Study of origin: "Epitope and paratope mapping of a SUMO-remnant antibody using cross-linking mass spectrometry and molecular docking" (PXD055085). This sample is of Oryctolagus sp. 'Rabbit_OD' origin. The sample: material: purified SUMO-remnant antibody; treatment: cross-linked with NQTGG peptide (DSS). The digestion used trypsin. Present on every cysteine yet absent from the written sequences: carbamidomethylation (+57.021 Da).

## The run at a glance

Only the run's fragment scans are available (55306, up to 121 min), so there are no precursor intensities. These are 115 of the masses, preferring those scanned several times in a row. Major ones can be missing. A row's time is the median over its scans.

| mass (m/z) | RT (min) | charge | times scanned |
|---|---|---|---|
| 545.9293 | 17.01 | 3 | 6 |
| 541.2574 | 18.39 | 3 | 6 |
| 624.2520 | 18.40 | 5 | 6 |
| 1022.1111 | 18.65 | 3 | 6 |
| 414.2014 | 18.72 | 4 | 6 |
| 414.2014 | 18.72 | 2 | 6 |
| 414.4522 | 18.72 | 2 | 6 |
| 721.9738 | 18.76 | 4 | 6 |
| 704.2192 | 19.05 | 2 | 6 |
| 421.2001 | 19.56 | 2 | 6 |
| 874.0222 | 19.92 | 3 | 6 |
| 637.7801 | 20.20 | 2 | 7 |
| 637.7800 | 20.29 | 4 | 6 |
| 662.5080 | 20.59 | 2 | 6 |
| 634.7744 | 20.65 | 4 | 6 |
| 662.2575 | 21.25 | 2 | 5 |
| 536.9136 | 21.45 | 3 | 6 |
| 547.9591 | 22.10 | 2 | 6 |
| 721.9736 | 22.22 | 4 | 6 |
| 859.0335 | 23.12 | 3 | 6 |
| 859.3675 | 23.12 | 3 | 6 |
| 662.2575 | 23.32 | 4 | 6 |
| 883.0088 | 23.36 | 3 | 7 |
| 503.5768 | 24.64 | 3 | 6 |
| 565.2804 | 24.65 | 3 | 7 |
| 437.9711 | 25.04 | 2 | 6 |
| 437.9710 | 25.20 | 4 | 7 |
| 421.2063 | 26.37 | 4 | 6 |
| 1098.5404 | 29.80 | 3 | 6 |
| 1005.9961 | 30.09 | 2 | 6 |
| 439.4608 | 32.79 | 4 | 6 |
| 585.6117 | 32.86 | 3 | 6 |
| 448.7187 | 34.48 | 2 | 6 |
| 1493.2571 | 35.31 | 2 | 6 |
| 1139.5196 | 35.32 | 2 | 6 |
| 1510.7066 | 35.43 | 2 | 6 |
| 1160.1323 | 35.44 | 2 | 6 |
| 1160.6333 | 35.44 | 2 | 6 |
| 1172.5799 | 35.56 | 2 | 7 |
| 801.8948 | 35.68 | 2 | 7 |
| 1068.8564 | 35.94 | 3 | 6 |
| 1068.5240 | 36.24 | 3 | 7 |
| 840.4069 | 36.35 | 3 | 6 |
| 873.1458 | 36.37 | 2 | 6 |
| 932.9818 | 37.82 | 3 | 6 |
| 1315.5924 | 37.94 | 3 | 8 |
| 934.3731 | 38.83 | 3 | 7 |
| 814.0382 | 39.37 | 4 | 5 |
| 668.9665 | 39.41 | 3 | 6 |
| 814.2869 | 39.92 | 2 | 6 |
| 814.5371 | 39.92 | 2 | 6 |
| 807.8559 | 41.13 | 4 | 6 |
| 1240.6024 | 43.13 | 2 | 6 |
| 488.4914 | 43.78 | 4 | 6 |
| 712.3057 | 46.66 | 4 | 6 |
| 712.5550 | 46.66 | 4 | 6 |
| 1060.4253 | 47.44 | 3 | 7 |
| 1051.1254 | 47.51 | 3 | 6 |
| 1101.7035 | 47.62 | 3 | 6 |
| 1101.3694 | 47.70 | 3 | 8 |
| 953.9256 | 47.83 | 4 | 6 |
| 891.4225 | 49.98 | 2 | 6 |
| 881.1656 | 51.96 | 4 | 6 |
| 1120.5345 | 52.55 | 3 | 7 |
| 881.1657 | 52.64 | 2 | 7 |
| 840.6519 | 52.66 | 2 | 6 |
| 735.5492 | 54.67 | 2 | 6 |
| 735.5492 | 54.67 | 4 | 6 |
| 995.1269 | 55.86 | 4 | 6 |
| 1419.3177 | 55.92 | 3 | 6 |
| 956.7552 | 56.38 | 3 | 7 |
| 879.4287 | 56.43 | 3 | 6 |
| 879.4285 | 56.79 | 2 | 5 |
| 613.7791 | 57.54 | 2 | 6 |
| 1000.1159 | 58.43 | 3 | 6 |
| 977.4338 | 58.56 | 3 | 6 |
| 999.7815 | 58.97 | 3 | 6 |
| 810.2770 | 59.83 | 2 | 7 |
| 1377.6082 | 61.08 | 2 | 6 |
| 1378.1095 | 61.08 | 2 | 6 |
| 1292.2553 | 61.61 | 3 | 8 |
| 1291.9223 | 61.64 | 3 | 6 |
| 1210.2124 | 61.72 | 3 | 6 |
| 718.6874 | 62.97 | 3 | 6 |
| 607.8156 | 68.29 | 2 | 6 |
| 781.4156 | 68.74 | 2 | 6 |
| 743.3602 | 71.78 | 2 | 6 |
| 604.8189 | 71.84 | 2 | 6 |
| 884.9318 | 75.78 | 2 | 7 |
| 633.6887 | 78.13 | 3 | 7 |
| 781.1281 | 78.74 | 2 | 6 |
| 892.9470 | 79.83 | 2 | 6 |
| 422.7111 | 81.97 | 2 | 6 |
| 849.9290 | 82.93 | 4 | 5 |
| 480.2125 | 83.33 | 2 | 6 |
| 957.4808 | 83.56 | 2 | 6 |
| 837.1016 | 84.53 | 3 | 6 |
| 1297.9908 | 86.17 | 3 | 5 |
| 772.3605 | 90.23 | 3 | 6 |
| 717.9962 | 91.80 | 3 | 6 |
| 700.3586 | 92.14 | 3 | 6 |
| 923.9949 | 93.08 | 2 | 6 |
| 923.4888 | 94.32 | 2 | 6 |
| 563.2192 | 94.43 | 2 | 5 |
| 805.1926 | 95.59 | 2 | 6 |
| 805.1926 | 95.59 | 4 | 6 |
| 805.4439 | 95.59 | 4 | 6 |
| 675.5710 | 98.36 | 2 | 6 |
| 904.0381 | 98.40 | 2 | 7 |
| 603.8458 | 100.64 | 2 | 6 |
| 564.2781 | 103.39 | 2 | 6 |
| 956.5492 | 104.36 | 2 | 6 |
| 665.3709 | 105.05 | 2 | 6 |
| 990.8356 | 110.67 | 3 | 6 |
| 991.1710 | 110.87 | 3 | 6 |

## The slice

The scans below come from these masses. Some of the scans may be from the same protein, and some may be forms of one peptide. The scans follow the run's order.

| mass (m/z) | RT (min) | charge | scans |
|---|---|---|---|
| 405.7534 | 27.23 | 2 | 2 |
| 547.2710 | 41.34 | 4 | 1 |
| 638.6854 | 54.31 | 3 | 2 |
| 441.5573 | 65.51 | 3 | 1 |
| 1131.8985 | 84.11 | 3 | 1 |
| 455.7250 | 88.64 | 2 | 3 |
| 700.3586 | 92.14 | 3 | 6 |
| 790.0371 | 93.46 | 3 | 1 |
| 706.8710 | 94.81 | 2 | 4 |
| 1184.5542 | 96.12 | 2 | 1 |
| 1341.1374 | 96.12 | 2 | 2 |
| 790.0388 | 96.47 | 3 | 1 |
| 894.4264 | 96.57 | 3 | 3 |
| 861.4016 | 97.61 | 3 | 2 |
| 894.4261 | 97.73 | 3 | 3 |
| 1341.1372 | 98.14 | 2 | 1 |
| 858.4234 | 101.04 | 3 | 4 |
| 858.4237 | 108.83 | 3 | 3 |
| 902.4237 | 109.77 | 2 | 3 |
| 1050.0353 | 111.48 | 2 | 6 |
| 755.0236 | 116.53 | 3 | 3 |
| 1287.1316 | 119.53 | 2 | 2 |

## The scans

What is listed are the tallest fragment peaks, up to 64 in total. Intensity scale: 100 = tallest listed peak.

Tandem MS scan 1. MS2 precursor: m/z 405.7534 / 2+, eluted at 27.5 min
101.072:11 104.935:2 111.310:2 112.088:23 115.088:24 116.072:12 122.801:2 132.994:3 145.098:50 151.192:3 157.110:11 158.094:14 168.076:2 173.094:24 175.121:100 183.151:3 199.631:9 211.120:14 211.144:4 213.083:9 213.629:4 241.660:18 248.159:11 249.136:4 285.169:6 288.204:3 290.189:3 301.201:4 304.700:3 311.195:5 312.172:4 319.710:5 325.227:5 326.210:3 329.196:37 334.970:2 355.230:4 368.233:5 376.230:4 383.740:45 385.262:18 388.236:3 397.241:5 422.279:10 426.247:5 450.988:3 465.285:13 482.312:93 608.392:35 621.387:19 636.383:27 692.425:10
Labelled peaks:
| m/z | ion |
|---|---|
| 175.12 | y1 |
| 288.20 | y2 |
| 385.26 | y3 |
| 482.31 | y4 |
| 241.66 | y4^2+ |
| 319.71 | y5^2+ |
| 355.23 | y6^2+ |
| 173.09 | b2 |
| 329.20 | b3 |
| 426.25 | b4 |
| 213.63 | b4^2+ |
| 636.38 | b6 |
| 157.11 | y1-H2O |
| 158.09 | y1-NH3 |
| 368.23 | y3-NH3 |
| 465.29 | y4-NH3 |
| 621.39 | y5-NH3 |
| 311.20 | y5-NH3^2+ |
| 692.43 | y6-NH3 |
| 312.17 | b3-NH3 |
| 145.10 | a2 |
| 301.20 | a3 |
| 608.39 | a6 |
| 397.24 | prec-NH3^2+ |
| 183.15 | PL-CO internal |
| 211.14 | PL internal |
| 112.09 | imm. R-NH3 |
Best hit: TARPPLR, 99%
Protein: Ig gamma chain C region (P01870, Oryctolagus cuniculus)

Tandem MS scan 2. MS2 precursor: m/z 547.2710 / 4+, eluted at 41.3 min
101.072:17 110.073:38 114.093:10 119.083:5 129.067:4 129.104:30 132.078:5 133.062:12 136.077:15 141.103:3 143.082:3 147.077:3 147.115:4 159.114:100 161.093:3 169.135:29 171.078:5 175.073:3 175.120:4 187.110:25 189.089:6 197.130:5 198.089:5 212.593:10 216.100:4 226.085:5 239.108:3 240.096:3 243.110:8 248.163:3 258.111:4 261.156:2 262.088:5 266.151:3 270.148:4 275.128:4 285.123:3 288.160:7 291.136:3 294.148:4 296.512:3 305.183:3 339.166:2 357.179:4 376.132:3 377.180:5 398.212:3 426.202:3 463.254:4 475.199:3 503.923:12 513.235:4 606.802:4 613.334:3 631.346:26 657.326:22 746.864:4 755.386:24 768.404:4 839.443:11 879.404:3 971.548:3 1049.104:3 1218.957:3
Labelled peaks:
| m/z | ion |
|---|---|
| 147.12 | y1 |
| 248.16 | y2 |
| 463.25 | y4 |
| 631.35 | y6 |
| 768.40 | y7 |
| 839.44 | y8 |
| 606.80 | y11^2+ |
| 657.33 | y12^2+ |
| 755.39 | y14^2+ |
| 503.92 | y14^3+ |
| 187.11 | b2 |
| 288.16 | b3 |
| 129.10 | y1-H2O |
| 613.33 | y6-H2O |
| 746.86 | y14-NH3^2+ |
| 270.15 | b3-H2O |
| 357.18 | b4-H2O |
| 159.11 | a2 |
| 147.08 | SS-CO internal |
| 161.09 | TS-CO internal |
| 169.14 | PV-CO internal |
| 171.08 | TS-H2O internal |
| 175.07 | SS internal |
| 189.09 | TS internal |
| 197.13 | PV internal |
| 198.09 | SQ-H2O internal |
| 216.10 | SQ internal |
| 262.09 | TC internal |
| 376.13 | TCN internal |
| 475.20 | VTCN internal |
| 101.07 | imm. Q |
| 110.07 | imm. H |
Best hit: SVTSSSQPVTCNVAHPATNTK, 99%
Protein: Ig gamma chain C region (P01870, Oryctolagus cuniculus)

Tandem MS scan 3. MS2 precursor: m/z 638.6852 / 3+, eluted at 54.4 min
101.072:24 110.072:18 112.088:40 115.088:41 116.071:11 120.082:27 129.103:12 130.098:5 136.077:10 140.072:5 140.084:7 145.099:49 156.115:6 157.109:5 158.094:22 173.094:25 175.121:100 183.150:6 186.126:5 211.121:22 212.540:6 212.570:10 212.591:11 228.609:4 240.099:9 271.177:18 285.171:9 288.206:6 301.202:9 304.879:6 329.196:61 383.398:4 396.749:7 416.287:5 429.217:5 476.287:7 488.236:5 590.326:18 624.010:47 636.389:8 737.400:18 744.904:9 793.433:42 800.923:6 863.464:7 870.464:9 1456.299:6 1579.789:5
Relative to scan 1, the neutral mass is about 1103.54 Da heavier. The peaks in common include that scan's b2, b3, b6, y1 and y2. Shifted by that mass, divided by the ion's charge: that scan's y4^2+ to 793.43 (y13^2+ here).
Labelled peaks:
| m/z | ion |
|---|---|
| 175.12 | y1 |
| 288.21 | y2 |
| 476.29 | y4 |
| 590.33 | y5 |
| 737.40 | y6 |
| 744.90 | y12^2+ |
| 793.43 | y13^2+ |
| 173.09 | b2 |
| 329.20 | b3 |
| 636.39 | b6 |
| 396.75 | b7^2+ |
| 870.46 | b15^2+ |
| 157.11 | y1-H2O |
| 158.09 | y1-NH3 |
| 271.18 | y2-NH3 |
| 186.13 | y3-H2O^2+ |
| 145.10 | a2 |
| 301.20 | a3 |
| 101.07 | imm. Q |
| 112.09 | imm. R-NH3 |
| 120.08 | imm. F |
Best hit: TARPPLREQQFNSTIR, 99%
Protein: Ig gamma chain C region (P01870, Oryctolagus cuniculus)

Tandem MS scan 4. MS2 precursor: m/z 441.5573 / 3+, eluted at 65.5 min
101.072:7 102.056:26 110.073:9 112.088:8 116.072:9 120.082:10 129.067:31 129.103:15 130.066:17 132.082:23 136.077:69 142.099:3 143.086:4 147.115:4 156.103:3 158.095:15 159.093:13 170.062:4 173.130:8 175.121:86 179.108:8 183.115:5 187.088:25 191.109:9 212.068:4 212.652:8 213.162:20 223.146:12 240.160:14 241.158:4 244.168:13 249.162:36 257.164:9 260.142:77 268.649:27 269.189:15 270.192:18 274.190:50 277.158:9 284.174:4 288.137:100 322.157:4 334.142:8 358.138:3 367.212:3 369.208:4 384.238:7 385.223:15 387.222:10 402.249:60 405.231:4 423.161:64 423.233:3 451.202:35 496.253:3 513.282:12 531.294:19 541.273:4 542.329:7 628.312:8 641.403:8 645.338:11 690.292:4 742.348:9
Labelled peaks:
| m/z | ion |
|---|---|
| 175.12 | y1 |
| 274.19 | y2 |
| 402.25 | y3 |
| 531.29 | y4 |
| 645.34 | y5 |
| 288.14 | b2 |
| 451.20 | b3 |
| 158.10 | y1-NH3 |
| 257.16 | y2-NH3 |
| 384.24 | y3-H2O |
| 385.22 | y3-NH3 |
| 513.28 | y4-H2O |
| 628.31 | y5-NH3 |
| 260.14 | a2 |
| 249.16 | YI-CO internal |
| 277.16 | YI internal |
| 358.14 | NNE internal |
| 101.07 | imm. Q |
| 102.06 | imm. E |
| 112.09 | imm. R-NH3 |
| 136.08 | imm. Y |
| 159.09 | imm. W |
Best hit: TWYINNEQVR, 99%
Protein: Ig gamma chain C region (P01870, Oryctolagus cuniculus)

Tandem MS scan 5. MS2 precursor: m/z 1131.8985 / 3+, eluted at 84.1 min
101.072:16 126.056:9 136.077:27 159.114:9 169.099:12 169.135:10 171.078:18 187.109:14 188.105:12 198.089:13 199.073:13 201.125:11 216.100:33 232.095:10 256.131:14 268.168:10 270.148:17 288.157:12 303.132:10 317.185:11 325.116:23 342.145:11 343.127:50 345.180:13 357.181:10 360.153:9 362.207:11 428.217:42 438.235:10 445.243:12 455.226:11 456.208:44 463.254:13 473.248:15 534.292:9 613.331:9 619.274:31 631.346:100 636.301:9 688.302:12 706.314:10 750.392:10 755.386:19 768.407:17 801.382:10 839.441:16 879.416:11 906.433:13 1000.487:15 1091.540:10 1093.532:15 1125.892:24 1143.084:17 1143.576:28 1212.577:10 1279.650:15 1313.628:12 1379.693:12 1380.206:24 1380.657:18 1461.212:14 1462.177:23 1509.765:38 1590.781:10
Relative to scan 2, the neutral mass is about 1207.62 Da heavier. The peaks in common include that scan's y4, y6, y7, y8 and y14^2+.
Labelled peaks:
| m/z | ion |
|---|---|
| 362.21 | y3 |
| 463.25 | y4 |
| 534.29 | y5 |
| 631.35 | y6 |
| 768.41 | y7 |
| 839.44 | y8 |
| 1212.58 | y11 |
| 1313.63 | y12 |
| 1509.77 | y14 |
| 755.39 | y14^2+ |
| 906.43 | y17^2+ |
| 1000.49 | y19^2+ |
| 1093.53 | y21^2+ |
| 1143.08 | y22^2+ |
| 1279.65 | y25^2+ |
| 1379.69 | y27^2+ |
| 1461.21 | y28^2+ |
| 216.10 | b2 |
| 303.13 | b3 |
| 360.15 | b4 |
| 473.25 | b5 |
| 636.30 | b6 |
| 345.18 | y3-NH3 |
| 445.24 | y4-H2O |
| 613.33 | y6-H2O |
| 750.39 | y7-H2O |
| 198.09 | b2-H2O |
| 199.07 | b2-NH3 |
| 342.15 | b4-H2O |
| 343.13 | b4-NH3 |
| 455.23 | b5-H2O |
| 456.21 | b5-NH3 |
| 619.27 | b6-NH3 |
| 706.31 | b7-NH3 |
| 1091.54 | b11-H2O |
| 101.07 | a1 |
| 188.11 | a2 |
| 1125.89 | prec-H2O^3+ |
| 159.11 | SV-CO internal |
| 169.10 | PA internal |
| 187.11 | SV internal |
| 201.13 | SL internal |
| 232.10 | SSG internal |
| 270.15 | PAT internal |
| 288.16 | SLS internal |
| 136.08 | imm. Y |
| 1143.58 | y22^2+ isotope |
| 1380.21 | y27^2+ isotope |
Best hit: QSSGLYSLSSVVSVTSSSQPVTCNVAHPATNTK, 99%
Protein: Ig gamma chain C region (P01870, Oryctolagus cuniculus)

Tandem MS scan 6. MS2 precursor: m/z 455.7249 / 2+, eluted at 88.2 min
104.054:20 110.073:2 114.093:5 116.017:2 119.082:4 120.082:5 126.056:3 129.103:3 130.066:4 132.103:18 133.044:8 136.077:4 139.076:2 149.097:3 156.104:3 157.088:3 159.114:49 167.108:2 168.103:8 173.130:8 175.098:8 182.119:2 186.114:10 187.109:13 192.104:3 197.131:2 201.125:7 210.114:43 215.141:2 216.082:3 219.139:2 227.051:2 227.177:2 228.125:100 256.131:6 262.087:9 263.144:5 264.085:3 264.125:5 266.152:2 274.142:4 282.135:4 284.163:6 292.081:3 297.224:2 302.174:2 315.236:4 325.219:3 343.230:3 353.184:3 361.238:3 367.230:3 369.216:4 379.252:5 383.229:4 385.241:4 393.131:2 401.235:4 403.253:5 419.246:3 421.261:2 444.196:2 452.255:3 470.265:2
Labelled peaks: nothing assigned
Best hit: no peptide assigned

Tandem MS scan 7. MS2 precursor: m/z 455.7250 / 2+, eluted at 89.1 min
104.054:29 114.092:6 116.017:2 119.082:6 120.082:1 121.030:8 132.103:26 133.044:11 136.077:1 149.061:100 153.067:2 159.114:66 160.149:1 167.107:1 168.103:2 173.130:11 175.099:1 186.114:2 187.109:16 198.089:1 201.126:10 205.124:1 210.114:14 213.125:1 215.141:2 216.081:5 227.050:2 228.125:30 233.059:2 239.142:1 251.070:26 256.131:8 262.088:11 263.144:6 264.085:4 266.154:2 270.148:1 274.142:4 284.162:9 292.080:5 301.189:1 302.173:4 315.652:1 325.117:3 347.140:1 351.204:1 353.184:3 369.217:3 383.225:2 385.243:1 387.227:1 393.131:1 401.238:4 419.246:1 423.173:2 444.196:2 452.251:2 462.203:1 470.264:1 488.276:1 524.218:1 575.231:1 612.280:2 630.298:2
Labelled peaks:
| m/z | ion |
|---|---|
| 132.10 | y1 |
| 263.14 | y2 |
| 423.17 | y3 |
| 524.22 | y4 |
| 187.11 | b2 |
| 274.14 | b3 |
| 387.23 | b4 |
| 488.28 | b5 |
| 114.09 | y1-H2O |
| 256.13 | b3-H2O |
| 369.22 | b4-H2O |
| 470.26 | b5-H2O |
| 630.30 | b6-H2O |
| 159.11 | a2 |
| 284.16 | SLT-H2O internal |
| 302.17 | SLT internal |
| 393.13 | TCM internal |
| 462.20 | SLTC internal |
| 104.05 | imm. M |
| 133.04 | imm. C(cam) |
Best hit: SVSLTCMI, 99%
Protein: Ig gamma chain C region (P01870, Oryctolagus cuniculus)

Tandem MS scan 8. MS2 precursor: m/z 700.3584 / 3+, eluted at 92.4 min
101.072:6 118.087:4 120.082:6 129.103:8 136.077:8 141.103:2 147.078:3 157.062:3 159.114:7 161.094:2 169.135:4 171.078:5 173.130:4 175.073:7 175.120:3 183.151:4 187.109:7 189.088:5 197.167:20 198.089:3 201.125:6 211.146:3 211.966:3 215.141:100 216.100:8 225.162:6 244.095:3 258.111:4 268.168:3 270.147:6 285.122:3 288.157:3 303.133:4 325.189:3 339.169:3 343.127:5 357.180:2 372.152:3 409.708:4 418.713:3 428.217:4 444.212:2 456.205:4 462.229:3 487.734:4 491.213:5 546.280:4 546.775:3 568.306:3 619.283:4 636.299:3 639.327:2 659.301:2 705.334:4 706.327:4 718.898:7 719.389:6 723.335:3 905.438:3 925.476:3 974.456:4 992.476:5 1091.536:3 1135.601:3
Relative to scan 5, this peptide measures about 1294.62 Da lighter. Shared peaks include that scan's b2, b3 and b6. Moved by the same mass: that scan's y14 to 215.14 (y2 here).
Labelled peaks:
| m/z | ion |
|---|---|
| 118.09 | y1 |
| 215.14 | y2 |
| 216.10 | b2 |
| 303.13 | b3 |
| 636.30 | b6 |
| 723.34 | b7 |
| 325.19 | y3-H2O |
| 198.09 | b2-H2O |
| 285.12 | b3-H2O |
| 343.13 | b4-NH3 |
| 619.28 | b6-NH3 |
| 905.44 | b9-H2O |
| 992.48 | b10-H2O |
| 1091.54 | b11-H2O |
| 101.07 | a1 |
| 147.08 | SS-CO internal |
| 157.06 | SS-H2O internal |
| 159.11 | SV-CO internal |
| 161.09 | TS-CO internal |
| 171.08 | TS-H2O internal |
| 173.13 | SL-CO internal |
| 175.07 | SS internal |
| 187.11 | SV internal |
| 189.09 | TS internal |
| 201.13 | SL internal |
| 270.15 | SLS-H2O internal |
| 288.16 | SLS internal |
| 136.08 | imm. Y |
Best hit: QSSGLYSLSSVVSVTSSSQPV, 90%
Protein: Ig gamma chain C region (P01870, Oryctolagus cuniculus)

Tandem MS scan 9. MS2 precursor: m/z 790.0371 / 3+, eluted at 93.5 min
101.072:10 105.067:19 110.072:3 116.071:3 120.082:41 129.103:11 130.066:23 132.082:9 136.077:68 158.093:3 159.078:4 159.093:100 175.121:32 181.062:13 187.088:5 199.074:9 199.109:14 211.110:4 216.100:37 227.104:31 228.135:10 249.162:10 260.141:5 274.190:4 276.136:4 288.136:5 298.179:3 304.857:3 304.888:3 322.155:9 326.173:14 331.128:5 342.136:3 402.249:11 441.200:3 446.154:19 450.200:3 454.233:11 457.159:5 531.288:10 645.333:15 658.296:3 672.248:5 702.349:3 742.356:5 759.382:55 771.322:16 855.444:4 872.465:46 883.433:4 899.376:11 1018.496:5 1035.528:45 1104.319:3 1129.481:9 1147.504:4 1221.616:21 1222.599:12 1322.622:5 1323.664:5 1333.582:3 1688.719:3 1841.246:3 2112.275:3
Against scan 4, the neutral mass is about 1045.44 Da heavier. Recurring here: scan 4's y1, y2, y3, y4 and y5. Moved by the same mass: scan 4's b2 to 1333.58 (b11 here).
Labelled peaks:
| m/z | ion |
|---|---|
| 175.12 | y1 |
| 274.19 | y2 |
| 402.25 | y3 |
| 531.29 | y4 |
| 645.33 | y5 |
| 759.38 | y6 |
| 872.47 | y7 |
| 1035.53 | y8 |
| 1221.62 | y9 |
| 216.10 | b2 |
| 331.13 | b3 |
| 446.15 | b4 |
| 672.25 | b6 |
| 771.32 | b7 |
| 899.38 | b8 |
| 1147.50 | b10 |
| 1333.58 | b11 |
| 158.09 | y1-NH3 |
| 742.36 | y6-NH3 |
| 855.44 | y7-NH3 |
| 1018.50 | y8-NH3 |
| 199.07 | b2-NH3 |
| 1129.48 | b10-H2O |
| 199.11 | PE-CO internal |
| 227.10 | PE internal |
| 228.14 | VQ internal |
| 260.14 | TW-CO internal |
| 276.14 | QF internal |
| 288.14 | TW internal |
| 326.17 | PEV internal |
| 441.20 | DPEV internal |
| 454.23 | PEVQ internal |
| 457.16 | DDPE internal |
| 702.35 | PEVQFT internal |
| 101.07 | imm. Q |
| 120.08 | imm. F |
| 136.08 | imm. Y |
| 159.09 | imm. W |
Best hit: SQDDPEVQFTWYINNEQVR, 99%
Protein: Ig gamma chain C region (P01870, Oryctolagus cuniculus)

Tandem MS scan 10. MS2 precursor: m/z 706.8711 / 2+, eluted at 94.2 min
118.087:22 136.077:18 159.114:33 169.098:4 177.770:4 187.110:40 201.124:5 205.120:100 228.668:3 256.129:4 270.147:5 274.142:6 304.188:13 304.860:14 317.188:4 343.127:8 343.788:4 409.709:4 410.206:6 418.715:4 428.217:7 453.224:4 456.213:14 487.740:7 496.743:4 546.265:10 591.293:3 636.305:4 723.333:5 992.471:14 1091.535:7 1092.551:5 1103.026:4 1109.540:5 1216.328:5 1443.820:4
Against scan 8, the neutral mass is about 686.33 Da lighter. Recurring here: scan 8's b6, b7 and y1.
Labelled peaks:
| m/z | ion |
|---|---|
| 118.09 | y1 |
| 205.12 | y2 |
| 304.19 | y3 |
| 636.31 | b6 |
| 723.33 | b7 |
| 1109.54 | b11 |
| 187.11 | y2-H2O |
| 343.13 | b4-NH3 |
| 456.21 | b5-NH3 |
| 992.47 | b10-H2O |
| 1091.54 | b11-H2O |
| 201.12 | SL internal |
| 256.13 | SSV-H2O internal |
| 274.14 | SSV internal |
| 136.08 | imm. Y |
Best hit: QSSGLYSLSSVVSV, 90%
Protein: Ig gamma chain C region (P01870, Oryctolagus cuniculus)

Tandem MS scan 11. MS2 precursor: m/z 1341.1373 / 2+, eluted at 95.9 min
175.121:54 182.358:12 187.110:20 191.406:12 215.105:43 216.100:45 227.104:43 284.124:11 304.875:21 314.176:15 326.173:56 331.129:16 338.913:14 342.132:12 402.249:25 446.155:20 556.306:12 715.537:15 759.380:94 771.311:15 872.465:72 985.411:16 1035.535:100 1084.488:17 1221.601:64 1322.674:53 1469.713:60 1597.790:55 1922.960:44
Relative to scan 9, this peptide measures about 313.17 Da heavier. Shared peaks include scan 9's y1, y3, y6, y7, y8 and y9. Shifted by that mass: that scan's b6 to 985.41 (b9 here), b7 to 1084.49 (b10 here).
Labelled peaks:
| m/z | ion |
|---|---|
| 175.12 | y1 |
| 402.25 | y3 |
| 759.38 | y6 |
| 872.47 | y7 |
| 1035.54 | y8 |
| 1221.60 | y9 |
| 1322.67 | y10 |
| 1469.71 | y11 |
| 1597.79 | y12 |
| 1922.96 | y15 |
| 215.11 | b2 |
| 314.18 | b3 |
| 985.41 | b9 |
| 1084.49 | b10 |
| 187.11 | a2 |
| 216.10 | SQ internal |
| 227.10 | PE internal |
| 326.17 | PEV internal |
| 331.13 | SQD internal |
| 342.13 | DPE internal |
| 446.16 | SQDD internal |
Best hit: VDVSQDDPEVQFTWYINNEQVR, 99%
Protein: Ig gamma chain C region (P01870, Oryctolagus cuniculus)

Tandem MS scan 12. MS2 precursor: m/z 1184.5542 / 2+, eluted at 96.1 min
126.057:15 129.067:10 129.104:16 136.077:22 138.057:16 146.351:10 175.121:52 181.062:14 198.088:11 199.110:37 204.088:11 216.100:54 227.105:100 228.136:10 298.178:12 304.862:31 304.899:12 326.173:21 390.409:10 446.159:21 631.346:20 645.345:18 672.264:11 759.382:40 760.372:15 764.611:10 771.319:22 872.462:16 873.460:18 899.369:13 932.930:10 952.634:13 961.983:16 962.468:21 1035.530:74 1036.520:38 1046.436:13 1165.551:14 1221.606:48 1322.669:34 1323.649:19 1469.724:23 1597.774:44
Same neutral mass as scan 9, at another charge, but 3 min later. Recurring here: scan 9's b7, b8, y1, y5, y6, y7, y8 and y9.
Labelled peaks:
| m/z | ion |
|---|---|
| 175.12 | y1 |
| 645.35 | y5 |
| 759.38 | y6 |
| 872.46 | y7 |
| 1035.53 | y8 |
| 1221.61 | y9 |
| 1322.67 | y10 |
| 1469.72 | y11 |
| 1597.77 | y12 |
| 961.98 | y15^2+ |
| 216.10 | b2 |
| 446.16 | b4 |
| 672.26 | b6 |
| 771.32 | b7 |
| 899.37 | b8 |
| 1046.44 | b9 |
| 198.09 | b2-H2O |
| 199.11 | PE-CO internal |
| 227.11 | PE internal |
| 228.14 | VQ internal |
| 326.17 | PEV internal |
| 136.08 | imm. Y |
Best hit: SQDDPEVQFTWYINNEQVR, 99%
Protein: Ig gamma chain C region (P01870, Oryctolagus cuniculus)

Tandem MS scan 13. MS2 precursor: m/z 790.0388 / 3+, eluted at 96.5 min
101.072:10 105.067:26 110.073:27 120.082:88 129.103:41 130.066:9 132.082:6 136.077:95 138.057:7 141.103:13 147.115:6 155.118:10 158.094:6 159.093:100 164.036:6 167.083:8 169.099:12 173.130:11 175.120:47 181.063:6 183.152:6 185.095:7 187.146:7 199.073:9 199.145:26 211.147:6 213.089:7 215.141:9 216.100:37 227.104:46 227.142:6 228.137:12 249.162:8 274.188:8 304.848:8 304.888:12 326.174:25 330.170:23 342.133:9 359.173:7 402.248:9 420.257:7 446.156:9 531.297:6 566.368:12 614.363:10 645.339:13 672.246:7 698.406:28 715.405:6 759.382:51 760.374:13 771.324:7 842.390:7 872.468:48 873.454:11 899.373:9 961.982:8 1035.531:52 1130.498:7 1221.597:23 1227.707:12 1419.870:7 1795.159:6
The same neutral mass as scan 12, in a different charge state and at about the same time. The peaks in common include that scan's b8, y1, y5, y6, y7, y8, y9 and y15^2+.
Labelled peaks:
| m/z | ion |
|---|---|
| 175.12 | y1 |
| 274.19 | y2 |
| 402.25 | y3 |
| 531.30 | y4 |
| 645.34 | y5 |
| 759.38 | y6 |
| 872.47 | y7 |
| 1035.53 | y8 |
| 1221.60 | y9 |
| 961.98 | y15^2+ |
| 216.10 | b2 |
| 446.16 | b4 |
| 672.25 | b6 |
| 771.32 | b7 |
| 899.37 | b8 |
| 158.09 | y1-NH3 |
| 199.07 | b2-NH3 |
| 185.10 | DP-CO internal |
| 213.09 | DP internal |
| 227.10 | PE internal |
| 228.14 | VQ internal |
| 326.17 | PEV internal |
| 342.13 | DPE internal |
| 101.07 | imm. Q |
| 120.08 | imm. F |
| 136.08 | imm. Y |
| 159.09 | imm. W |
Best hit: SQDDPEVQFTWYINNEQVR, 99%
Protein: Ig gamma chain C region (P01870, Oryctolagus cuniculus)

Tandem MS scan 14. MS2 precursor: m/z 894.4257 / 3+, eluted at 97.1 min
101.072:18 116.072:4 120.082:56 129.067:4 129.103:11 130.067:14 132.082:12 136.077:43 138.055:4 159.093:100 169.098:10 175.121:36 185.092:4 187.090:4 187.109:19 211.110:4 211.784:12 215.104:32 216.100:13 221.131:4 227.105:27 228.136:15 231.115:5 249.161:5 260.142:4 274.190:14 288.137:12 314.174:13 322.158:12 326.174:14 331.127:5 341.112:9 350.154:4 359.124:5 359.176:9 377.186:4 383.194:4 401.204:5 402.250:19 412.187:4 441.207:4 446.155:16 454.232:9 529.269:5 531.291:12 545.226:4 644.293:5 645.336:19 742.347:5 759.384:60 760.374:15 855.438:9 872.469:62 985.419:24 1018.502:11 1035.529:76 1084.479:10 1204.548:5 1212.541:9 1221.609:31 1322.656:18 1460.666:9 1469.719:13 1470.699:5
The same neutral mass as scan 11, in a different charge state. The peaks in common include that scan's y1, y3, y6, y7, y8, y9, y10 and y11.
Labelled peaks:
| m/z | ion |
|---|---|
| 175.12 | y1 |
| 274.19 | y2 |
| 402.25 | y3 |
| 531.29 | y4 |
| 645.34 | y5 |
| 759.38 | y6 |
| 872.47 | y7 |
| 1035.53 | y8 |
| 1221.61 | y9 |
| 1322.66 | y10 |
| 1469.72 | y11 |
| 215.10 | b2 |
| 314.17 | b3 |
| 401.20 | b4 |
| 529.27 | b5 |
| 644.29 | b6 |
| 985.42 | b9 |
| 1084.48 | b10 |
| 1212.54 | b11 |
| 1460.67 | b13 |
| 742.35 | y6-NH3 |
| 855.44 | y7-NH3 |
| 1018.50 | y8-NH3 |
| 383.19 | b4-H2O |
| 187.11 | a2 |
| 216.10 | SQ internal |
| 227.11 | PE internal |
| 228.14 | VQ internal |
| 260.14 | TW-CO internal |
| 288.14 | TW internal |
| 322.16 | WY-CO internal |
| 326.17 | PEV internal |
| 331.13 | SQD internal |
| 350.15 | WY internal |
| 359.12 | QDD internal |
| 359.18 | QFT-H2O internal |
| 377.19 | QFT internal |
| 446.16 | SQDD internal |
| 454.23 | PEVQ internal |
| 101.07 | imm. Q |
| 120.08 | imm. F |
| 136.08 | imm. Y |
| 159.09 | imm. W |
Best hit: VDVSQDDPEVQFTWYINNEQVR, 99%
Protein: Ig gamma chain C region (P01870, Oryctolagus cuniculus)

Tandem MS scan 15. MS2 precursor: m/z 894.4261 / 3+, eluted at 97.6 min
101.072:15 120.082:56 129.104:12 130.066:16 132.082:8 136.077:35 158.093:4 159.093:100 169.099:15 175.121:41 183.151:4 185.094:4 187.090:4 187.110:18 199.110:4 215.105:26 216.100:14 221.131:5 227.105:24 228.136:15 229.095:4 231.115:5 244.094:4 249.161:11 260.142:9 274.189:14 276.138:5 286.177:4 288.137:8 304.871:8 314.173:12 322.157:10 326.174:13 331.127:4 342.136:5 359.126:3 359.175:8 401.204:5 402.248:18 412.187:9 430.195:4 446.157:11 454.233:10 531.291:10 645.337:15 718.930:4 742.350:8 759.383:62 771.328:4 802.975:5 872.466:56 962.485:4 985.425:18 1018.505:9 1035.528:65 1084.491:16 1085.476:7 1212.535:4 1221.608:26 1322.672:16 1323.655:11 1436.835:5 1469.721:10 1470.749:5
Same precursor as scan 14. Recurring here: that scan's y4, y5, y6, y7, y8, y9, y10 and y11.
Labelled peaks:
| m/z | ion |
|---|---|
| 175.12 | y1 |
| 274.19 | y2 |
| 402.25 | y3 |
| 531.29 | y4 |
| 645.34 | y5 |
| 759.38 | y6 |
| 872.47 | y7 |
| 1035.53 | y8 |
| 1221.61 | y9 |
| 1322.67 | y10 |
| 1469.72 | y11 |
| 215.11 | b2 |
| 314.17 | b3 |
| 401.20 | b4 |
| 985.43 | b9 |
| 1084.49 | b10 |
| 1212.54 | b11 |
| 158.09 | y1-NH3 |
| 742.35 | y6-NH3 |
| 1018.51 | y8-NH3 |
| 187.11 | a2 |
| 286.18 | a3 |
| 199.11 | PE-CO internal |
| 216.10 | SQ internal |
| 227.11 | PE internal |
| 228.14 | VQ internal |
| 229.10 | NN internal |
| 244.09 | QD internal |
| 260.14 | TW-CO internal |
| 276.14 | QF internal |
| 288.14 | TW internal |
| 326.17 | PEV internal |
| 331.13 | SQD internal |
| 430.20 | DVSQ internal |
| 446.16 | SQDD internal |
| 454.23 | PEVQ internal |
| 101.07 | imm. Q |
| 120.08 | imm. F |
| 136.08 | imm. Y |
| 159.09 | imm. W |
Best hit: VDVSQDDPEVQFTWYINNEQVR, 99%
Protein: Ig gamma chain C region (P01870, Oryctolagus cuniculus)

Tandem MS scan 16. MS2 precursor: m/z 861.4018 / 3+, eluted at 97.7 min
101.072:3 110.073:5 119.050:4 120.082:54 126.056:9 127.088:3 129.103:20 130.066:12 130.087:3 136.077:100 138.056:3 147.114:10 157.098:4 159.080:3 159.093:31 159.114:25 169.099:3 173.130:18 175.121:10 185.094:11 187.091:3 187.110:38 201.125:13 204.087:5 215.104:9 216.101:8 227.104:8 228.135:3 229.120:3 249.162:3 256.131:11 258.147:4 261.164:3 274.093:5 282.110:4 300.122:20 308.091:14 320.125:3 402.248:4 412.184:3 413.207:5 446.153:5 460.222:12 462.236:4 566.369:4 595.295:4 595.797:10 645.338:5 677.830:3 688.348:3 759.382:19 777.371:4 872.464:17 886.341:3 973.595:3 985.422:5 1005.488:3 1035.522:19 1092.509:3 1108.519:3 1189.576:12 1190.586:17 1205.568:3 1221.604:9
Compared with scan 14, the neutral mass is about 99.07 Da lighter. Recurring here: scan 14's y1, y3, y5, y6, y7, y8 and y9. Moved by the same mass: scan 14's b3 to 215.10 (b2 here), b9 to 886.34 (b8 here), b10 to 985.42 (b9 here).
Labelled peaks:
| m/z | ion |
|---|---|
| 175.12 | y1 |
| 402.25 | y3 |
| 645.34 | y5 |
| 759.38 | y6 |
| 872.46 | y7 |
| 1035.52 | y8 |
| 1221.60 | y9 |
| 215.10 | b2 |
| 886.34 | b8 |
| 985.42 | b9 |
| 412.18 | b4-H2O |
| 187.11 | a2 |
| 201.13 | EV-CO internal |
| 216.10 | SQ internal |
| 227.10 | PE internal |
| 228.14 | VQ internal |
| 229.12 | EV internal |
| 446.15 | SQDD internal |
| 101.07 | imm. Q |
| 120.08 | imm. F |
| 136.08 | imm. Y |
| 159.09 | imm. W |
Best hit: DVSQDDPEVQFTWYINNEQVR, 99%
Protein: Ig gamma chain C region (P01870, Oryctolagus cuniculus)

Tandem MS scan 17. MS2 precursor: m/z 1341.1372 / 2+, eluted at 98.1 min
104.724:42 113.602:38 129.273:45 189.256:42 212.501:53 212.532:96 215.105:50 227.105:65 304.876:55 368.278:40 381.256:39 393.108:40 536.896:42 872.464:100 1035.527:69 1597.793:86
Same precursor as scan 11, but 2 min later. Shared peaks include scan 11's b2, y7, y8 and y12.
Labelled peaks:
| m/z | ion |
|---|---|
| 872.46 | y7 |
| 1035.53 | y8 |
| 1597.79 | y12 |
| 215.11 | b2 |
Best hit: VDVSQDDPEVQFTWYINNEQVR, 60% / something else, 40%
Protein: Ig gamma chain C region (P01870, Oryctolagus cuniculus), if the peptide is right

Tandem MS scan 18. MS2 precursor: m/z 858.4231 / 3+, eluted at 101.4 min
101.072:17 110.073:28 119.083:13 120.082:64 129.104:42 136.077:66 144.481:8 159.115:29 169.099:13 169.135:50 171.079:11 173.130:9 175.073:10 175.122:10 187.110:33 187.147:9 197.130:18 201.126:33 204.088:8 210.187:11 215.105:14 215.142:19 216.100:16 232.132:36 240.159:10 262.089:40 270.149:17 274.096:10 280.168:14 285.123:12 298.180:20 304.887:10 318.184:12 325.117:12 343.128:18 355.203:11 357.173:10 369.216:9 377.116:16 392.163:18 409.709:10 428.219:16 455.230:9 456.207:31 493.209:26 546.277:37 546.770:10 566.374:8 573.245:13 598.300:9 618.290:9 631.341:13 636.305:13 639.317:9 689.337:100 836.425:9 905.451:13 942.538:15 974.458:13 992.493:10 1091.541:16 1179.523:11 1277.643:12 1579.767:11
Against scan 8, this peptide measures about 474.19 Da heavier. The peaks in common include scan 8's b2 and b6. Shifted by that mass: that scan's y2 to 689.34 (y6 here).
Labelled peaks:
| m/z | ion |
|---|---|
| 232.13 | y2 |
| 392.16 | y3 |
| 493.21 | y4 |
| 689.34 | y6 |
| 216.10 | b2 |
| 636.31 | b6 |
| 836.43 | b8 |
| 215.11 | y2-NH3 |
| 285.12 | b3-H2O |
| 343.13 | b4-NH3 |
| 455.23 | b5-H2O |
| 456.21 | b5-NH3 |
| 618.29 | b6-H2O |
| 905.45 | b9-H2O |
| 1091.54 | b11-H2O |
| 1277.64 | b13-H2O |
| 101.07 | a1 |
| 280.17 | PVT-H2O internal |
| 298.18 | PVT internal |
| 136.08 | imm. Y |
Best hit: QSSGLYSLSSVVSVTSSSQPVTCNV, 90%
Protein: Ig gamma chain C region (P01870, Oryctolagus cuniculus)

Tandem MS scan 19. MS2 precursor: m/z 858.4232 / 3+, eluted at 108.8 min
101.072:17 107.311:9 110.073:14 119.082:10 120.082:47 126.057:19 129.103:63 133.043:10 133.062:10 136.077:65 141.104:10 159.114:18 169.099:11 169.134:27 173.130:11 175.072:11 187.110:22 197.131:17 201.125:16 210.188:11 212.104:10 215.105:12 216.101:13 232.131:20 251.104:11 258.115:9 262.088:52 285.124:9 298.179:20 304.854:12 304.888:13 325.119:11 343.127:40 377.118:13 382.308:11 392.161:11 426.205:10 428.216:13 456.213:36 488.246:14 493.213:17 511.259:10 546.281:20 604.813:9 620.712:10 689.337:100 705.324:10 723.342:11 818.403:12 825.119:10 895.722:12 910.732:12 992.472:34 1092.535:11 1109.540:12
Same precursor as scan 18, but 7 min later. Shared peaks include scan 18's b2, y2, y3, y4 and y6.
Labelled peaks:
| m/z | ion |
|---|---|
| 232.13 | y2 |
| 392.16 | y3 |
| 493.21 | y4 |
| 689.34 | y6 |
| 216.10 | b2 |
| 723.34 | b7 |
| 1109.54 | b11 |
| 215.11 | y2-NH3 |
| 285.12 | b3-H2O |
| 343.13 | b4-NH3 |
| 456.21 | b5-NH3 |
| 705.32 | b7-H2O |
| 818.40 | b8-H2O |
| 992.47 | b10-H2O |
| 1092.54 | b11-NH3 |
| 101.07 | a1 |
| 159.11 | SV-CO internal |
| 169.10 | SV-H2O internal |
| 169.13 | PV-CO internal |
| 173.13 | SL-CO internal |
| 175.07 | SS internal |
| 187.11 | SV internal |
| 197.13 | PV internal |
| 201.13 | SL internal |
| 251.10 | YS internal |
| 262.09 | TC internal |
| 298.18 | PVT internal |
| 133.04 | imm. C(cam) |
| 136.08 | imm. Y |
Best hit: QSSGLYSLSSVVSVTSSSQPVTCNV, 90%
Protein: Ig gamma chain C region (P01870, Oryctolagus cuniculus)

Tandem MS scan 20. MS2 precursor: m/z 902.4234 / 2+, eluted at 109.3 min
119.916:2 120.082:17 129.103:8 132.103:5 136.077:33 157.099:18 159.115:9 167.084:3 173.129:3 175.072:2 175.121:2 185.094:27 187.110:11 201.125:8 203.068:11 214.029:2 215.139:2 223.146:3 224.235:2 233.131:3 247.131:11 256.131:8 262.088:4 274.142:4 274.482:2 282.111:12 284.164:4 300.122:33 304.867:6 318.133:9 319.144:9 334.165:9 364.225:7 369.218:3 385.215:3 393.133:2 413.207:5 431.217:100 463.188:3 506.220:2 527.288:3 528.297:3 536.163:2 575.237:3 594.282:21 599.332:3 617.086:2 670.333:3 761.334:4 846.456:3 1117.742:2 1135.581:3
Against scan 7, this peptide measures about 893.40 Da heavier. Recurring here: scan 7's b2, b3 and y1.
Labelled peaks:
| m/z | ion |
|---|---|
| 132.10 | y1 |
| 247.13 | y2 |
| 334.17 | y3 |
| 431.22 | y4 |
| 594.28 | y5 |
| 187.11 | b2 |
| 274.14 | b3 |
| 413.21 | y4-H2O |
| 256.13 | b3-H2O |
| 369.22 | b4-H2O |
| 761.33 | b7-H2O |
| 159.12 | a2 |
| 157.10 | PS-CO internal |
| 167.08 | PS-H2O internal |
| 173.13 | SL-CO internal |
| 175.07 | SD-CO internal |
| 185.09 | PS internal |
| 201.13 | SL internal |
| 203.07 | SD internal |
| 262.09 | TC internal |
| 282.11 | PSD-H2O internal |
| 300.12 | PSD internal |
| 319.14 | NGF internal |
| 463.19 | YPSD internal |
| 120.08 | imm. F |
| 136.08 | imm. Y |
Best hit: SVSLTCMINGFYPSDI, 90%
Protein: Ig gamma chain C region (P01870, Oryctolagus cuniculus)

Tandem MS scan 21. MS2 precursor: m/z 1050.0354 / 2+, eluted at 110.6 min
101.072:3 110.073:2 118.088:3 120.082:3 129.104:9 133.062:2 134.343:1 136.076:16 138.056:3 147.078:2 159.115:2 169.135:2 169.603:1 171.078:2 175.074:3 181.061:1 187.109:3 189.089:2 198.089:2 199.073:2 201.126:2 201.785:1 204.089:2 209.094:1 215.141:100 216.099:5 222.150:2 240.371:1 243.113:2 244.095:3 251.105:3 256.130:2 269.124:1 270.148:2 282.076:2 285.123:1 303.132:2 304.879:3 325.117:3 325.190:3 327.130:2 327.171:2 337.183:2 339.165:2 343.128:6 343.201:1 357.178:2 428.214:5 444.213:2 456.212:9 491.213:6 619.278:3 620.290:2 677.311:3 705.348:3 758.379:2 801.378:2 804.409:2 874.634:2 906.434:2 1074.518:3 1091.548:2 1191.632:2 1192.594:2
The same neutral mass as scan 8, in a different charge state, but 18 min later. Shared peaks include scan 8's b2, b3, y1 and y2.
Labelled peaks:
| m/z | ion |
|---|---|
| 118.09 | y1 |
| 215.14 | y2 |
| 343.20 | y3 |
| 705.35 | y7 |
| 804.41 | y8 |
| 216.10 | b2 |
| 303.13 | b3 |
| 325.19 | y3-H2O |
| 198.09 | b2-H2O |
| 199.07 | b2-NH3 |
| 285.12 | b3-H2O |
| 343.13 | b4-NH3 |
| 456.21 | b5-NH3 |
| 619.28 | b6-NH3 |
| 906.43 | b9-NH3 |
| 1091.55 | b11-H2O |
| 101.07 | a1 |
| 147.08 | SS-CO internal |
| 159.12 | SV-CO internal |
| 171.08 | TS-H2O internal |
| 175.07 | SS internal |
| 187.11 | SV internal |
| 189.09 | TS internal |
| 201.13 | SL internal |
| 251.11 | YS internal |
| 136.08 | imm. Y |
Best hit: QSSGLYSLSSVVSVTSSSQPV, 90%
Protein: Ig gamma chain C region (P01870, Oryctolagus cuniculus)

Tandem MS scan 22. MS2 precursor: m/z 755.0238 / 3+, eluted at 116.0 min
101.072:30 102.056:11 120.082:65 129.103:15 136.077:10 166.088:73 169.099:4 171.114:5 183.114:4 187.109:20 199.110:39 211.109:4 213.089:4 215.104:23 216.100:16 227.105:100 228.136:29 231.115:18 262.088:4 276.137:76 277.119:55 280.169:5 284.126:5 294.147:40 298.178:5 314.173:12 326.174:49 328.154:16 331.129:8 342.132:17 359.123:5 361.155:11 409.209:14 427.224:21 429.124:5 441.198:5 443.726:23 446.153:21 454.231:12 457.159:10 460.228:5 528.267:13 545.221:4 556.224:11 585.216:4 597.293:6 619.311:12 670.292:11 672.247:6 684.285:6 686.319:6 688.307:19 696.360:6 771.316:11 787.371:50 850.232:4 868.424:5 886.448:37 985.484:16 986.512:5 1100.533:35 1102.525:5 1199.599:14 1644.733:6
Labelled peaks:
| m/z | ion |
|---|---|
| 166.09 | y1 |
| 294.15 | y2 |
| 619.31 | y5 |
| 199.11 | b2 |
| 328.15 | b3 |
| 427.22 | b4 |
| 528.27 | b5 |
| 688.31 | b6 |
| 787.37 | b7 |
| 886.45 | b8 |
| 985.48 | b9 |
| 1100.53 | b10 |
| 1199.60 | b11 |
| 1644.73 | b15 |
| 276.14 | y2-H2O |
| 277.12 | y2-NH3 |
| 409.21 | b4-H2O |
| 670.29 | b6-H2O |
| 868.42 | b8-H2O |
| 171.11 | a2 |
| 169.10 | VS-H2O internal |
| 187.11 | VS internal |
| 213.09 | DP internal |
| 215.10 | VD internal |
| 216.10 | SQ internal |
| 227.11 | PE internal |
| 228.14 | VQ internal |
| 262.09 | TC internal |
| 314.17 | VVD internal |
| 326.17 | PEV internal |
| 331.13 | SQD internal |
| 342.13 | DPE internal |
| 359.12 | QDD internal |
| 361.16 | VTC internal |
| 441.20 | DPEV internal |
| 446.15 | SQDD internal |
| 454.23 | PEVQ internal |
| 457.16 | DDPE internal |
| 460.23 | VTCV internal |
| 686.32 | PEVTCV internal |
| 101.07 | imm. Q |
| 102.06 | imm. E |
| 120.08 | imm. F |
Best hit: TPEVTCVVVDVSQDDPEVQF, 99%
Protein: Ig gamma chain C region (P01870, Oryctolagus cuniculus)

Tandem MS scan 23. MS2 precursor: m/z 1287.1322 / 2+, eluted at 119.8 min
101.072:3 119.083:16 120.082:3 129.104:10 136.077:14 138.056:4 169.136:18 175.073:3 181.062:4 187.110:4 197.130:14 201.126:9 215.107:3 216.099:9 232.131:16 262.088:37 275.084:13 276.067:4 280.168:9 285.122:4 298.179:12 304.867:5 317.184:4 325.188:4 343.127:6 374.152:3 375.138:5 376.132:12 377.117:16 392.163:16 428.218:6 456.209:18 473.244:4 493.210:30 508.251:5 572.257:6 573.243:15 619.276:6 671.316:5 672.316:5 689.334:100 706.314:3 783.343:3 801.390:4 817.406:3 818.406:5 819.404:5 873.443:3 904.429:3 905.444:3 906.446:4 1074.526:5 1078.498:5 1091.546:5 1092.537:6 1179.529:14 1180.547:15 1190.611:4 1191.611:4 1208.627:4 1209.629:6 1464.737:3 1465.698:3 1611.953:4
Same neutral mass as scan 19, at another charge, but 11 min later. Shared peaks include that scan's b2, y2, y3, y4 and y6.
Labelled peaks:
| m/z | ion |
|---|---|
| 232.13 | y2 |
| 392.16 | y3 |
| 493.21 | y4 |
| 689.33 | y6 |
| 817.41 | y7 |
| 904.43 | y8 |
| 1078.50 | y10 |
| 1179.53 | y11 |
| 216.10 | b2 |
| 473.24 | b5 |
| 1208.63 | b12 |
| 215.11 | y2-NH3 |
| 374.15 | y3-H2O |
| 375.14 | y3-NH3 |
| 671.32 | y6-H2O |
| 672.32 | y6-NH3 |
| 285.12 | b3-H2O |
| 343.13 | b4-NH3 |
| 456.21 | b5-NH3 |
| 619.28 | b6-NH3 |
| 706.31 | b7-NH3 |
| 818.41 | b8-H2O |
| 819.40 | b8-NH3 |
| 905.44 | b9-H2O |
| 1091.55 | b11-H2O |
| 1092.54 | b11-NH3 |
| 1190.61 | b12-H2O |
| 1191.61 | b12-NH3 |
| 101.07 | a1 |
| 169.14 | PV-CO internal |
| 175.07 | SS internal |
| 187.11 | SV internal |
| 197.13 | PV internal |
| 201.13 | SL internal |
| 262.09 | TC internal |
| 275.08 | CN internal |
| 280.17 | PVT-H2O internal |
| 298.18 | PVT internal |
| 325.19 | QPV internal |
| 376.13 | TCN internal |
| 572.26 | PVTCN internal |
| 136.08 | imm. Y |
| 906.45 | b9-H2O isotope |
| 1209.63 | b12 isotope |
Best hit: QSSGLYSLSSVVSVTSSSQPVTCNV, 90%
Protein: Ig gamma chain C region (P01870, Oryctolagus cuniculus)

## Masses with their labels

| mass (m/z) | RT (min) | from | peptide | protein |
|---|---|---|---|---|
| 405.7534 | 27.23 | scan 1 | TARPPLR | Ig gamma chain C region (P01870) |
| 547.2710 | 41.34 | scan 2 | SVTSSSQPVTCNVAHPATNTK | Ig gamma chain C region (P01870) |
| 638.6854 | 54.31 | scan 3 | TARPPLREQQFNSTIR | Ig gamma chain C region (P01870) |
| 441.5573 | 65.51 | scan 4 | TWYINNEQVR | Ig gamma chain C region (P01870) |
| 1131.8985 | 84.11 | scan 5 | QSSGLYSLSSVVSVTSSSQPVTCNVAHPATNTK | Ig gamma chain C region (P01870) |
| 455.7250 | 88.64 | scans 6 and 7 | SVSLTCMI | Ig gamma chain C region (P01870) |
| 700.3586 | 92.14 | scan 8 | QSSGLYSLSSVVSVTSSSQPV | Ig gamma chain C region (P01870) |
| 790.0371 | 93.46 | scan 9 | SQDDPEVQFTWYINNEQVR | Ig gamma chain C region (P01870) |
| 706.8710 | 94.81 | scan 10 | QSSGLYSLSSVVSV | Ig gamma chain C region (P01870) |
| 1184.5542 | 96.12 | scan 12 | SQDDPEVQFTWYINNEQVR | Ig gamma chain C region (P01870) |
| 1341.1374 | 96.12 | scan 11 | VDVSQDDPEVQFTWYINNEQVR | Ig gamma chain C region (P01870) |
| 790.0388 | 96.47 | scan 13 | SQDDPEVQFTWYINNEQVR | Ig gamma chain C region (P01870) |
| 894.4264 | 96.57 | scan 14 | VDVSQDDPEVQFTWYINNEQVR | Ig gamma chain C region (P01870) |
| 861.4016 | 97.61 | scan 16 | DVSQDDPEVQFTWYINNEQVR | Ig gamma chain C region (P01870) |
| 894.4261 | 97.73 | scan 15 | VDVSQDDPEVQFTWYINNEQVR | Ig gamma chain C region (P01870) |
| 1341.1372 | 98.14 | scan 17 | VDVSQDDPEVQFTWYINNEQVR (uncertain) | Ig gamma chain C region (P01870), if the peptide is right |
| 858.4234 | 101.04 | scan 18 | QSSGLYSLSSVVSVTSSSQPVTCNV | Ig gamma chain C region (P01870) |
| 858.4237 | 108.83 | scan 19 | QSSGLYSLSSVVSVTSSSQPVTCNV | Ig gamma chain C region (P01870) |
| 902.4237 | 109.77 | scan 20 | SVSLTCMINGFYPSDI | Ig gamma chain C region (P01870) |
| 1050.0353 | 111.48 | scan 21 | QSSGLYSLSSVVSVTSSSQPV | Ig gamma chain C region (P01870) |
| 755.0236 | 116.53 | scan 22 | TPEVTCVVVDVSQDDPEVQF | Ig gamma chain C region (P01870) |
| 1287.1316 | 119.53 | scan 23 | QSSGLYSLSSVVSVTSSSQPVTCNV | Ig gamma chain C region (P01870) |

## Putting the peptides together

- Scans 1, 2, 3, 4, 5, 7, 8, 9, 10, 11, 12, 13, 14, 15, 16, 18, 19, 20, 21, 22 and 23: 14 peptides of Ig gamma chain C region (P01870, Oryctolagus cuniculus). These scans cover residues 58-90, 132-177 and 238-253 of its 323 residues. Scan 17 may belong here too.